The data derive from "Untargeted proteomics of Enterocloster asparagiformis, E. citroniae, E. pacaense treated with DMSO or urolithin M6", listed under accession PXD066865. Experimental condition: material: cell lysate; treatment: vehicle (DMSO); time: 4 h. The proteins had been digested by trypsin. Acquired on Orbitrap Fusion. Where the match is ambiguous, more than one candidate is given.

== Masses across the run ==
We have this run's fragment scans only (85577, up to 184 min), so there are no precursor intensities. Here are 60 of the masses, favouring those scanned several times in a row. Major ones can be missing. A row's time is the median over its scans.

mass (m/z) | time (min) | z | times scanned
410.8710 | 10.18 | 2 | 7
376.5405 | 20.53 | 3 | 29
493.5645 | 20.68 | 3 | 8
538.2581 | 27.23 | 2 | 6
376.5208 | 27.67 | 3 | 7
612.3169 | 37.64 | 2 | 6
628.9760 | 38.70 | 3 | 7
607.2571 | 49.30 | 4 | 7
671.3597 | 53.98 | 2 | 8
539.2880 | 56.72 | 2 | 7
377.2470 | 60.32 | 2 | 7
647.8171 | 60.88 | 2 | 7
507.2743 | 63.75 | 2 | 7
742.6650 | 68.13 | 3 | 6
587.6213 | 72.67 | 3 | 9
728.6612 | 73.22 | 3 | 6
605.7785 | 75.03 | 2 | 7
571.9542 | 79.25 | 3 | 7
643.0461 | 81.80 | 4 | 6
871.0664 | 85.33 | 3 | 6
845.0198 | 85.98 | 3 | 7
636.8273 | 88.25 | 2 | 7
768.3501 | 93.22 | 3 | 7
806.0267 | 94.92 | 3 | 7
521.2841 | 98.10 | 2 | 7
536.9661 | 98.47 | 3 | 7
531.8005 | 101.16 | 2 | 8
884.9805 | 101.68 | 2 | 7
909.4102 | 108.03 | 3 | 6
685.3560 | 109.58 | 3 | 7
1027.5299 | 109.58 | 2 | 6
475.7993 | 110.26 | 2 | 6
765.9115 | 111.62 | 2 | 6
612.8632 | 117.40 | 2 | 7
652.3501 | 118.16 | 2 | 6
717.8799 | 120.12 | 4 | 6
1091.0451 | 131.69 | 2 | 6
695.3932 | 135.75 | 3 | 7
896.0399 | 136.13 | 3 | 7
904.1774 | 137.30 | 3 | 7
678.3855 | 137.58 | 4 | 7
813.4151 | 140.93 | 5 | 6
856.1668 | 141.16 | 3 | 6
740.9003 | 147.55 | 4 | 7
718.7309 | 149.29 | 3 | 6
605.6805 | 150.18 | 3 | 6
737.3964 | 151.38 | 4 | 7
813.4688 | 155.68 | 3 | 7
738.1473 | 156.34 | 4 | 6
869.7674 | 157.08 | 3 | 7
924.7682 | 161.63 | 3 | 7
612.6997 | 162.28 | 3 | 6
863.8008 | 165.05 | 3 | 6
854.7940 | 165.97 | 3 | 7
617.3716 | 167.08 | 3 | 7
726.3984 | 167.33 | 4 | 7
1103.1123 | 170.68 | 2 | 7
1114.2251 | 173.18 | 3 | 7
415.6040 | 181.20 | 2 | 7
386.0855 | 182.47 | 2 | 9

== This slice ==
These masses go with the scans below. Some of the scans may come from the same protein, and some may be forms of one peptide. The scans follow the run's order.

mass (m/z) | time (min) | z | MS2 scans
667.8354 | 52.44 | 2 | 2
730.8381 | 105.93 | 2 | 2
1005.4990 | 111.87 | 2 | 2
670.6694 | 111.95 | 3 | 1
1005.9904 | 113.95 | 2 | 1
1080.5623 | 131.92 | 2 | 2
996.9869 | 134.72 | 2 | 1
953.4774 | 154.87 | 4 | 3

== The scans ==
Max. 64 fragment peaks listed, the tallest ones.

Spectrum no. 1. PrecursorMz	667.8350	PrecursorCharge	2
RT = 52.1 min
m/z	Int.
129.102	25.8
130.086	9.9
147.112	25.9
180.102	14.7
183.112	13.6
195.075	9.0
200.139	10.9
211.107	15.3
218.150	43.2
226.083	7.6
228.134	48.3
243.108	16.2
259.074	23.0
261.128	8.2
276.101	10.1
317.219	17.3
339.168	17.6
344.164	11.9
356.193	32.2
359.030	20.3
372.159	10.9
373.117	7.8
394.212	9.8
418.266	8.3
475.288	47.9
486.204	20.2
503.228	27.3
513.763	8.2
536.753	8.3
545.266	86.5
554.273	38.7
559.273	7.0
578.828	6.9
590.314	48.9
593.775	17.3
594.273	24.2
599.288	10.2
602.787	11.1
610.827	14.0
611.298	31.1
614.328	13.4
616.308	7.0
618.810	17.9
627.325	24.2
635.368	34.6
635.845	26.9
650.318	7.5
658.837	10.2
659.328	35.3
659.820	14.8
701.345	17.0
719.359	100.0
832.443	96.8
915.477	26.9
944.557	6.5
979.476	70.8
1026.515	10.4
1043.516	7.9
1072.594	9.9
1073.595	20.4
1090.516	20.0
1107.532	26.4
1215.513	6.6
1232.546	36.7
Peptide: LNQM[+15.9949]IEDGTVAK
Estimated probability: 99%
Peak labels: y7 719.359, y8 832.443, y10-H2O²⁺ 545.266, y9 979.476, y6 590.314, b2 228.134, y5 475.288, y2 218.150, y10²⁺ 554.273, prec-NH3²⁺ 659.328, b3 356.193, y11²⁺ 611.298, b4 503.228, y9-CH4SO 915.477, y10 1107.532, y1 147.112, y1-H2O 129.102, b4-NH3 486.204, y10-NH3 1090.516, b3-NH3 339.168, y3 317.219, y7-H2O 701.345, int. NQ 243.108, b2-NH3 211.107, y11-NH3²⁺ 602.787, a2 200.139, b5-NH3 599.288, prec-H2O²⁺ 658.837, int. QM[+15.9949] 276.101, y1-NH3 130.086, y4 418.266, int. M[+15.9949]I 261.128, b5 616.308

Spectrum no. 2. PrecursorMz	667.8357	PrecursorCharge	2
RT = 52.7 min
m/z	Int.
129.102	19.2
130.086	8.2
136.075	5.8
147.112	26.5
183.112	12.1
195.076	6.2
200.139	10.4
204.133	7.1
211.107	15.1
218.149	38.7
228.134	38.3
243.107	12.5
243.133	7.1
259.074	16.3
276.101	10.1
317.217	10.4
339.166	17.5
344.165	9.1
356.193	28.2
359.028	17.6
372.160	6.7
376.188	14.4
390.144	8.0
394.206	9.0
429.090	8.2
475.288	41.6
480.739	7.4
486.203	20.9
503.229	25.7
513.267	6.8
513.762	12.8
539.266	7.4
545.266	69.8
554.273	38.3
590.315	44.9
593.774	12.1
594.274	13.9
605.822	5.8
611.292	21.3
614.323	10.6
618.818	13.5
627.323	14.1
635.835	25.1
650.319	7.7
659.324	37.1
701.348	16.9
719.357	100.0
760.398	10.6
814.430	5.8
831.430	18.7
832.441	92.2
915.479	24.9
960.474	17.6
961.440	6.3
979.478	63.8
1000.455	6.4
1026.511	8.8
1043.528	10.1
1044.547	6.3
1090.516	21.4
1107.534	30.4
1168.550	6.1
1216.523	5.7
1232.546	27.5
Same precursor as scan 1. The peaks in common include scan 1's y5, y6, y7, y8, y9, y10, y10²⁺ and y11²⁺.
Peptide: LNQM[+15.9949]IEDGTVAK
Estimated probability: 99%
Peak labels: y7 719.357, y8 832.441, y10-H2O²⁺ 545.266, y9 979.478, y6 590.315, y5 475.288, y2 218.149, b2 228.134, y10²⁺ 554.273, prec-NH3²⁺ 659.324, y10 1107.534, b3 356.193, y1 147.112, b4 503.229, prec-CH4SO²⁺ 635.835, y9-CH4SO 915.479, y10-NH3 1090.516, y11²⁺ 611.292, b4-NH3 486.203, y1-H2O 129.102, b3-NH3 339.166, y7-H2O 701.348, b2-NH3 211.107, int. NQ 243.107, a2 200.139, y3 317.217, int. QM[+15.9949] 276.101, y1-NH3 130.086, int. NQM[+15.9949] 390.144, int. IE 243.133, y8-H2O 814.430

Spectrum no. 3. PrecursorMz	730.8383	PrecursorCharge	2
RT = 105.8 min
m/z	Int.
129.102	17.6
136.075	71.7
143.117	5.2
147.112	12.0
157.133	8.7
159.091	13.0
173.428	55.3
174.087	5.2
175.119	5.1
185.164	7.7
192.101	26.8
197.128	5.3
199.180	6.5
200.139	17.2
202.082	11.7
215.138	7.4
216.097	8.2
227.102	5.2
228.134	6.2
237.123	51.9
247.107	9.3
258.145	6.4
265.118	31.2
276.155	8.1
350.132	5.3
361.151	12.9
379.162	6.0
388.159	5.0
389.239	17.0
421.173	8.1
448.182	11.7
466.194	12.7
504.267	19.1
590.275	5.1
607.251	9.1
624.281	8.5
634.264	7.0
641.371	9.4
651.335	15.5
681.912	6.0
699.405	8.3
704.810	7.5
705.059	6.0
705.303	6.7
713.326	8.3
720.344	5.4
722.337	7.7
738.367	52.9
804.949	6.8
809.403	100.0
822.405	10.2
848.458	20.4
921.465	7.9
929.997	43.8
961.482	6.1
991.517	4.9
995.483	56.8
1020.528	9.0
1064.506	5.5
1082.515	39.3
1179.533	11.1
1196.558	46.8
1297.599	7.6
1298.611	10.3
Peptide: YTNSWASFDLEK
Estimated probability: 99%
Peak labels: y7 809.403, immonium Y 136.075, y8 995.483, y6 738.367, a2 237.123, y10 1196.558, y9 1082.515, b2 265.118, y4 504.267, y1-H2O 129.102, y3 389.239, y5 651.335, immonium W 159.091, b3-H2O 361.151, b4 466.194, y1 147.112, int. NS 202.082, b4-H2O 448.182, y10-NH3 1179.533, y11+i 1298.611, b2-H2O 247.107, int. TN 216.097, int. ASFD 421.173, y2 276.155, y11 1297.599, b5-H2O 634.264, b6-H2O 705.303, y2-H2O 258.145, b3 379.162, y9-H2O 1064.506, int. SFD 350.132, int. NS-CO 174.087, y10-NH3²⁺ 590.275, int. NSW 388.159

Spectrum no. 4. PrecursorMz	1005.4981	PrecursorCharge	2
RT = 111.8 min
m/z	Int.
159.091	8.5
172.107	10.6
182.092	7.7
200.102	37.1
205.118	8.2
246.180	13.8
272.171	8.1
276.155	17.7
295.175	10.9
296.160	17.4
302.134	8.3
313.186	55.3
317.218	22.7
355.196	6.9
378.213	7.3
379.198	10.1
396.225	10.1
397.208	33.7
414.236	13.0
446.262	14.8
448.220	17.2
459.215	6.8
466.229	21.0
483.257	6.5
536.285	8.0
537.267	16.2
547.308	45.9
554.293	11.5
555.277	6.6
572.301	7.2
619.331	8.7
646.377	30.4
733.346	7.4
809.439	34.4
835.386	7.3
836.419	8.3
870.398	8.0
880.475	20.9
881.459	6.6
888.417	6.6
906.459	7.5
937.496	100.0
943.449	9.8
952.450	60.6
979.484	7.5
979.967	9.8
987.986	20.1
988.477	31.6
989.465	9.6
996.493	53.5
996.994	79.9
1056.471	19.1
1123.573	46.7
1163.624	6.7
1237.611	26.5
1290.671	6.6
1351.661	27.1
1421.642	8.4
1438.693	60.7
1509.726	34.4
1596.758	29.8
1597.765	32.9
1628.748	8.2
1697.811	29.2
Peptide: QALTSASNNWGAYVTEAVK
Estimated probability: 99%
Peak labels: y9 937.496, prec-NH3²⁺ 996.994, y13 1438.693, b3 313.186, prec-H2O²⁺ 996.493, y10 1123.573, y5 547.308, b2 200.102, y14 1509.726, y7 809.439, b4-NH3 397.208, y15+i 1597.765, y6 646.377, y15 1596.758, y16 1697.811, y12 1351.661, y11 1237.611, y3 317.218, y8 880.475, b10-NH3 1056.471, b3-NH3 296.160, y4 446.262, y2 246.180, b4 414.236, b6-H2O 554.293, b3-H2O 295.175, a2 172.107, b4-H2O 396.225, immonium W 159.091, int. TEA 302.134, b9-NH3 870.398, b2-H2O 182.092, b6 572.301, b6-NH3 555.277, b5-H2O 483.257

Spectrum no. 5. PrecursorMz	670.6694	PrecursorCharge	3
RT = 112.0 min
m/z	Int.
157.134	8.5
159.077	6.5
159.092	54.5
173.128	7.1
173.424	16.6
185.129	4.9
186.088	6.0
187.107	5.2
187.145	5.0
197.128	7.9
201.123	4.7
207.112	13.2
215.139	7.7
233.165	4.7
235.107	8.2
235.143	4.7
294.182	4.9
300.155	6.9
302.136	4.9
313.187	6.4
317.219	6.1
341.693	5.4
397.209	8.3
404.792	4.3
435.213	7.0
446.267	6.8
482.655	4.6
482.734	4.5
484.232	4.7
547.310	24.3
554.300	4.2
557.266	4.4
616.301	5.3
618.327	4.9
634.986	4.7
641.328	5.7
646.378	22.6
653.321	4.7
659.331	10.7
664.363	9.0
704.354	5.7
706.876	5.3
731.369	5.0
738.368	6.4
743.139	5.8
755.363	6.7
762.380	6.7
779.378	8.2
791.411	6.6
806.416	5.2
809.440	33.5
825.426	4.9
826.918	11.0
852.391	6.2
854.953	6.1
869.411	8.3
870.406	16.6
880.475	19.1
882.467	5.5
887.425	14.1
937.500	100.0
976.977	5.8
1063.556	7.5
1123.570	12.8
Same neutral mass as scan 4, in a different charge state and at about the same time. Shared peaks include that scan's y3, y4, y5, y6, y7, y8, y9 and y10.
Peptide: QALTSASNNWGAYVTEAVK
Estimated probability: 99%
Peak labels: y9 937.500, immonium W 159.092, y7 809.440, y5 547.310, y6 646.378, y8 880.475, b9-NH3 870.406, b9 887.425, int. AY-CO 207.112, y10 1123.570, b7 659.331, int. AL-CO 157.134, b9-H2O 869.411, b4-NH3 397.209, int. AY 235.107, int. LT-H2O 197.128, int. LT 215.139, int. VT-CO 173.128, int. EAV 300.155, y4 446.267, y14²⁺ 755.363, int. SA 159.077, b3 313.187, y3 317.219, b7-H2O 641.328, int. LT-CO 187.145, int. AL 185.129, int. TEA 302.136, int. VT 201.123, b5-NH3 484.232, b6-H2O 554.300

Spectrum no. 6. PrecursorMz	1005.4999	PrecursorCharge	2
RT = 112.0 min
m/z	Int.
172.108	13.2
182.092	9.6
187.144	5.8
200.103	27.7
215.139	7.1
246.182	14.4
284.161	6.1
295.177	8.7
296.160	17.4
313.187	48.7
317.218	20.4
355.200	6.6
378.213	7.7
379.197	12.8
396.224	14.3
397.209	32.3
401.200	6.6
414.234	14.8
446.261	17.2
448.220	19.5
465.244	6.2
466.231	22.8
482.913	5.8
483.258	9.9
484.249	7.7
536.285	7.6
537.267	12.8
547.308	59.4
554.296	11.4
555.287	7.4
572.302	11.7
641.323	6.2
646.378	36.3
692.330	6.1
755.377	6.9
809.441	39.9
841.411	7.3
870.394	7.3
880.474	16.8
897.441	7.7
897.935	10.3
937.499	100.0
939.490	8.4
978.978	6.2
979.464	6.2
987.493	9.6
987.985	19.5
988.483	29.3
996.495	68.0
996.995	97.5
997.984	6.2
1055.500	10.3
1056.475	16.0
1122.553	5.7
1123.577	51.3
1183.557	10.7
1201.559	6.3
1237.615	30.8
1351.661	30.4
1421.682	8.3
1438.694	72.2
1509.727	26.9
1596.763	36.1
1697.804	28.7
The same neutral mass as scan 5, in a different charge state and at about the same time. Recurring here: scan 5's y4, y5, y6, y7, y8, y9, y10 and y14²⁺.
Peptide: QALTSASNNWGAYVTEAVK
Estimated probability: 99%
Peak labels: y9 937.499, prec-NH3²⁺ 996.995, y13 1438.694, prec-H2O²⁺ 996.495, y5 547.308, y10 1123.577, b3 313.187, y7 809.441, y6 646.378, y15 1596.763, b4-NH3 397.209, y11 1237.615, y12 1351.661, y16 1697.804, b2 200.103, y14 1509.727, y3 317.218, b3-NH3 296.160, y4 446.261, y8 880.474, b10-NH3 1056.475, b4 414.234, y2 246.182, b4-H2O 396.224, a2 172.108, b6 572.302, b6-H2O 554.296, b12-H2O 1183.557, b5-H2O 483.258, b2-H2O 182.092, b3-H2O 295.177, y17-NH3²⁺ 897.441, b9-NH3 870.394, int. LT 215.139, y14²⁺ 755.377, int. VTEA 401.200, b12 1201.559, b7-H2O 641.323, int. LT-CO 187.144

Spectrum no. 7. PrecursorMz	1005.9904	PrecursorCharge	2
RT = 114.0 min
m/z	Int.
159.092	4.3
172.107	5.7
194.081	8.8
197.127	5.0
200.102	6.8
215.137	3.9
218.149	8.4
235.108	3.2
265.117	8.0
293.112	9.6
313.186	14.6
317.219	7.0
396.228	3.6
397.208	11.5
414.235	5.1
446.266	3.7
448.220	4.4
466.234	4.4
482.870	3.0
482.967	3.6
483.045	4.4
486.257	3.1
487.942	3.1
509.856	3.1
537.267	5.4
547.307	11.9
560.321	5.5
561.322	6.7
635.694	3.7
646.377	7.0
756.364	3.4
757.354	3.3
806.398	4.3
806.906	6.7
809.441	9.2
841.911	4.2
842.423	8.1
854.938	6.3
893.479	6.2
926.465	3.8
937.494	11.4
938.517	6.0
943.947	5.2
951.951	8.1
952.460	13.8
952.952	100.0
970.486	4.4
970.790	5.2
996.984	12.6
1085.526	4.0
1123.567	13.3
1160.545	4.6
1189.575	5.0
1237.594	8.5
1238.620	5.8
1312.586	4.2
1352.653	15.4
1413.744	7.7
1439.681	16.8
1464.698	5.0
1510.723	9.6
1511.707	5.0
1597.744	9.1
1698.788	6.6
Compared with scan 5, this peptide measures about 0.98 Da heavier. Recurring here: scan 5's b3, y3, y4, y5, y6, y7, y9 and y10.
Peptide: QALTSASNN[+0.9840]WGAYVTEAVK
Estimated probability: 90%
Alternatives: QALTSASN[+0.9840]NWGAYVTEAVK [10%]
These differ only in where the modification sits.
Peak labels (best match): y13 1439.681, y12 1352.653, b3 313.186, y10 1123.567, prec-H2O²⁺ 996.984, y5 547.307, b4-NH3 397.208, y9 937.494, y14 1510.723, y7 809.441, y15 1597.744, y3 317.219, y6 646.377, b2 200.102, y16 1698.788, y11 1238.620, a2 172.107, b4 414.235, b14 1464.698, immonium W 159.092, y4 446.266, b4-H2O 396.228, b8-NH3 756.364

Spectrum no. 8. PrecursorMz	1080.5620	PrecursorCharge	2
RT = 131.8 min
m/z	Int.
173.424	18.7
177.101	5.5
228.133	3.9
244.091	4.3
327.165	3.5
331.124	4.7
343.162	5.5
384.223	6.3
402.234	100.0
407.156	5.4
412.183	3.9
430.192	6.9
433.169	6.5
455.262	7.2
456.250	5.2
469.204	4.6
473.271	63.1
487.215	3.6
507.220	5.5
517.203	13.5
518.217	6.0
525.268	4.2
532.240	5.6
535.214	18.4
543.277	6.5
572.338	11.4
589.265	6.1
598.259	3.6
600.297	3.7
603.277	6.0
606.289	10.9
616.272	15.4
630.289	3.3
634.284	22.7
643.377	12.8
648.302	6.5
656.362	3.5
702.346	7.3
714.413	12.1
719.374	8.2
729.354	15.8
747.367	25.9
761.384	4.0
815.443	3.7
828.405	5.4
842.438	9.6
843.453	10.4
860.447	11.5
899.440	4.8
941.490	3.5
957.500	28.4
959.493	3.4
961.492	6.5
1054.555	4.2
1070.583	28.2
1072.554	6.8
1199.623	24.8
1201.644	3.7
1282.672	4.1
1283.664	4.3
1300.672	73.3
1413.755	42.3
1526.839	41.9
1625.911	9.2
Peptide: GFSDGAVLITELNEAAVAPGTK
Estimated probability: 99%
Peak labels: y4 402.234, y13 1300.672, y5 473.271, y14 1413.755, y15 1526.839, y10 957.500, y11 1070.583, b8 747.367, y12 1199.623, b7 634.284, b6 535.214, b8-H2O 729.354, b7-H2O 616.272, b6-H2O 517.203, y7 643.377, y8 714.413, b9 860.447, y6 572.338, a7 606.289, y9 843.453, b9-H2O 842.438, y16 1625.911, a8 719.374, y5-H2O 455.262, b10 961.492, y4-H2O 384.223, a2 177.101, int. DGAV 343.162, a6 507.220, b4 407.156, int. SDGA 331.124, int. NE 244.091, y13-H2O 1282.672, int. LN 228.133, int. APGT 327.165

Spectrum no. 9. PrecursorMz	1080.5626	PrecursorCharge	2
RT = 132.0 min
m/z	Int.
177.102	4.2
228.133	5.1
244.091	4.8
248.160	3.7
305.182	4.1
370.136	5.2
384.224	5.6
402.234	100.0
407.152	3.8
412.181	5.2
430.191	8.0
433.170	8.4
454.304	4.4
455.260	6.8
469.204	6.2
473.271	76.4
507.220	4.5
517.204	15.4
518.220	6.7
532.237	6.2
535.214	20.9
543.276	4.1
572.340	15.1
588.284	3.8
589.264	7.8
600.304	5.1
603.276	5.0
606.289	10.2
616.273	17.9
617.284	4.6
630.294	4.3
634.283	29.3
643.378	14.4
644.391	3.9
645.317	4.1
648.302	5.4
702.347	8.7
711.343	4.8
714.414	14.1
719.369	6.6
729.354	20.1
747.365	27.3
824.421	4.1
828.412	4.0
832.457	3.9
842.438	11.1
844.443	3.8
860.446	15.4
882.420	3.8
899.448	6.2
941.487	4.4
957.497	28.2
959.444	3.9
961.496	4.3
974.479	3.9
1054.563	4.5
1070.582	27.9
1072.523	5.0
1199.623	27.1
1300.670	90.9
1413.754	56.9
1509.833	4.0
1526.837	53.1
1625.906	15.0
Same precursor as scan 8 and at about the same time. The peaks in common include scan 8's y8, y10, y11, y12, y13, y14, y15 and y16.
Peptide: GFSDGAVLITELNEAAVAPGTK
Estimated probability: 99%
Peak labels: y4 402.234, y13 1300.670, y5 473.271, y14 1413.754, y15 1526.837, b7 634.283, y10 957.497, y11 1070.582, b8 747.365, y12 1199.623, b6 535.214, b8-H2O 729.354, b7-H2O 616.273, b6-H2O 517.204, b9 860.446, y6 572.340, y16 1625.906, y7 643.378, y8 714.414, b9-H2O 842.438, a7 606.289, y5-H2O 455.260, a8 719.369, y4-H2O 384.224, int. LN 228.133, b11-H2O 1072.523, int. NE 244.091, a6 507.220, b10 961.496, a2 177.102, y3 305.182, a9 832.457, b4 407.152, y2 248.160

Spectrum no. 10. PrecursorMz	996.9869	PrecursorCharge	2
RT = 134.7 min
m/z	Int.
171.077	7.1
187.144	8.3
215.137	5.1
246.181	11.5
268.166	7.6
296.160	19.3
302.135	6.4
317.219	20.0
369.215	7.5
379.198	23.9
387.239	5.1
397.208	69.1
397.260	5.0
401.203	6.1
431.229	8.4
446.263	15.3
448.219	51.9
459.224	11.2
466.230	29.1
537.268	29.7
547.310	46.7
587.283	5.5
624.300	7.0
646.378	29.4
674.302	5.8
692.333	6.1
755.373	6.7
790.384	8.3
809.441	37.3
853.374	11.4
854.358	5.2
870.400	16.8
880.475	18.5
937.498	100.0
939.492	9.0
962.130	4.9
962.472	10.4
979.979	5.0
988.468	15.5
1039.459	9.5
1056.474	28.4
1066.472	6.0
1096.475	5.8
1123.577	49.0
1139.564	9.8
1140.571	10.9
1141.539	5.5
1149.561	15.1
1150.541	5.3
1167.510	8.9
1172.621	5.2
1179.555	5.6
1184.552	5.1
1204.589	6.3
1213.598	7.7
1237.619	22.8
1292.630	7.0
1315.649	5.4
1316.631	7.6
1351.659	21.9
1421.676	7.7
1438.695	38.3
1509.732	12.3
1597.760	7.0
Relative to scan 4, this peptide measures about 17.02 Da lighter. Recurring here: that scan's y7, y8, y9, y10, y11, y12, y13 and y14. Moved by the same mass: scan 4's b3 to 296.160, b4 to 397.208.
Peptide: [-17.0265]-QALTSASNNWGAYVTEAVK
Estimated probability: 99%
Peak labels: y9 937.498, b4 397.208, y10 1123.577, y5 547.310, y13 1438.695, y7 809.441, b6-H2O 537.268, y6 646.378, b5-H2O 466.230, b10 1056.474, b4-H2O 379.198, y11 1237.619, y12 1351.659, y3 317.219, b3 296.160, y8 880.475, b9 870.400, prec-NH3²⁺ 988.468, y4 446.263, y14 1509.732, y2 246.181, b9-NH3 853.374, b10-NH3 1039.459, b12-NH3 1167.510, int. LT-CO 187.144, y13-NH3 1421.676, a3 268.166, a4 369.215, b7-H2O 624.300, y14²⁺ 755.373, int. TEA 302.135, int. VTEA 401.203, b11-NH3 1096.475, int. LT 215.137

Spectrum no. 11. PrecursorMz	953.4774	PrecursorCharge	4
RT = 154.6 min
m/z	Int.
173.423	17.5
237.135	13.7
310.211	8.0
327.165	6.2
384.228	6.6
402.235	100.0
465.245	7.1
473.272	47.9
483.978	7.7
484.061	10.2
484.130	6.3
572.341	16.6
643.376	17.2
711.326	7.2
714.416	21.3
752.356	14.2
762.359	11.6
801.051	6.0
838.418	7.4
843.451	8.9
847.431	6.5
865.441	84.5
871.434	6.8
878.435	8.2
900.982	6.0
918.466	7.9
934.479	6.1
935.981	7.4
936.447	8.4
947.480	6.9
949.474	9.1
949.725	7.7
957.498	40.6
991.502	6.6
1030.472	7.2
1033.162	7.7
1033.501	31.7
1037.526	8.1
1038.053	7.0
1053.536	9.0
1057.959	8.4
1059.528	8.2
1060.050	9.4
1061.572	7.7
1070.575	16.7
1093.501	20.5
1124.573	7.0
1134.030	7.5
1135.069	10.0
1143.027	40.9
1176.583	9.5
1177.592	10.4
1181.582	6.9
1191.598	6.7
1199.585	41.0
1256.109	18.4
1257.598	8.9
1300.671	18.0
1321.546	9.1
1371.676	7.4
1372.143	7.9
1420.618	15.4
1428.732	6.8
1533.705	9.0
Relative to scan 9, the neutral mass is about 1650.77 Da heavier. Recurring here: that scan's y4, y5, y6, y7, y8, y10, y11 and y13.
Peptide: HVLDGTEIPVDWC[+58.0055]KGFSDGAVLITELNEAAVAPGTK
Estimated probability: 90%
Peak labels: y4 402.235, b8 865.441, y5 473.272, b22²⁺ 1199.585, b21²⁺ 1143.027, y10 957.498, y8 714.416, b20²⁺ 1093.501, b23²⁺ 1256.109, y13 1300.671, y7 643.376, y11 1070.575, y6 572.341, b7 752.356, b2 237.135, b11+i 1177.592, b11 1176.583, y9 843.451, b19²⁺ 1057.959, int. IPV 310.211, b10 1061.572, b28³⁺ 1033.162, b21-H2O²⁺ 1134.030, b4 465.245, b24³⁺ 871.434, y4-H2O 384.228, b8-H2O 847.431, int. APGT 327.165

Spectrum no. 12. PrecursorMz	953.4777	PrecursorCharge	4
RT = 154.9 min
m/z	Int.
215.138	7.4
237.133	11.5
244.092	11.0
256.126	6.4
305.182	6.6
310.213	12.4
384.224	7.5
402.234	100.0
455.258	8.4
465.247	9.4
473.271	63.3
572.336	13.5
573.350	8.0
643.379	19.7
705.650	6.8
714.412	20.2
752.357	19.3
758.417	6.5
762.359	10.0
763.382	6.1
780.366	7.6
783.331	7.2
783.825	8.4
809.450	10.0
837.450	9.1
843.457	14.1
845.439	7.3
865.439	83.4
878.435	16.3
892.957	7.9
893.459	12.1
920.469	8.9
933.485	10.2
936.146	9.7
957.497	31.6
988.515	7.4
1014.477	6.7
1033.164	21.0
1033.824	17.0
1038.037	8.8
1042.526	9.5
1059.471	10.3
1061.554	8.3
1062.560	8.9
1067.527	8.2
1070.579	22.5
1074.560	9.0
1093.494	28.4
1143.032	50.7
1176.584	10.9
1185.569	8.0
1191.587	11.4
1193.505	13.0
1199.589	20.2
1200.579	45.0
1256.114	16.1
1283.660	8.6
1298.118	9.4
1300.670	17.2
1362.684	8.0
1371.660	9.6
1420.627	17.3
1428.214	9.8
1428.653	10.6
Same precursor as scan 11 and at about the same time. Recurring here: that scan's y5, y6, y7, y8, y9, y10, y11 and y13.
Peptide: HVLDGTEIPVDWC[+58.0055]KGFSDGAVLITELNEAAVAPGTK
Estimated probability: 90%
Peak labels: y4 402.234, b8 865.439, y5 473.271, b21²⁺ 1143.032, y10 957.497, b20²⁺ 1093.494, y11 1070.579, b28³⁺ 1033.164, y8 714.412, b22²⁺ 1199.589, y7 643.379, b7 752.357, y13 1300.670, b23²⁺ 1256.114, y9 843.457, y6 572.336, int. IPV 310.213, b2 237.133, int. NE 244.092, b11 1176.584, b4 465.247, b24-NH3²⁺ 1298.118, a8 837.450, b10+i 1062.560, y13-NH3 1283.660, y5-H2O 455.258, b10 1061.554, b12 1362.684, y4-H2O 384.224, int. IT 215.138, b19³⁺ 705.650, y3 305.182, int. PGT 256.126

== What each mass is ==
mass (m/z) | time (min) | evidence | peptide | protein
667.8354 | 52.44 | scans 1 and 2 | LNQM[+15.9949]IEDGTVAK | BMP family ABC transporter substrate-binding protein (A0AA41FG62)
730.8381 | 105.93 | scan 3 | YTNSWASFDLEK | BMP family ABC transporter substrate-binding protein (A0AA41FG62)
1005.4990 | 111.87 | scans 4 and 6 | QALTSASNNWGAYVTEAVK | BMP family ABC transporter substrate-binding protein (A0AA41FG62)
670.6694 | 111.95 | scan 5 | QALTSASNNWGAYVTEAVK | BMP family ABC transporter substrate-binding protein (A0AA41FG62)
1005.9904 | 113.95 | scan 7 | QALTSASNN[+0.9840]WGAYVTEAVK (site uncertain) | BMP family ABC transporter substrate-binding protein (A0AA41FG62)
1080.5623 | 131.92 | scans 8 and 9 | GFSDGAVLITELNEAAVAPGTK | BMP family ABC transporter substrate-binding protein (A0AA41FG62)
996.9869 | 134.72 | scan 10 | [-17.0265]-QALTSASNNWGAYVTEAVK | BMP family ABC transporter substrate-binding protein (A0AA41FG62)
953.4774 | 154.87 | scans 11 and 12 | HVLDGTEIPVDWC[+58.0055]KGFSDGAVLITELNEAAVAPGTK | BMP family ABC transporter substrate-binding protein (A0AA41FG62)

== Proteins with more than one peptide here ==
- Scans 1, 2, 3, 4, 5, 6, 7, 8, 9, 10, 11 and 12: 5 peptides of BMP family ABC transporter substrate-binding protein (ABID13_003432, A0AA41FG62, Enterocloster citroniae). These scans cover residues 191-202, 242-253 and 301-355 of its 426 residues.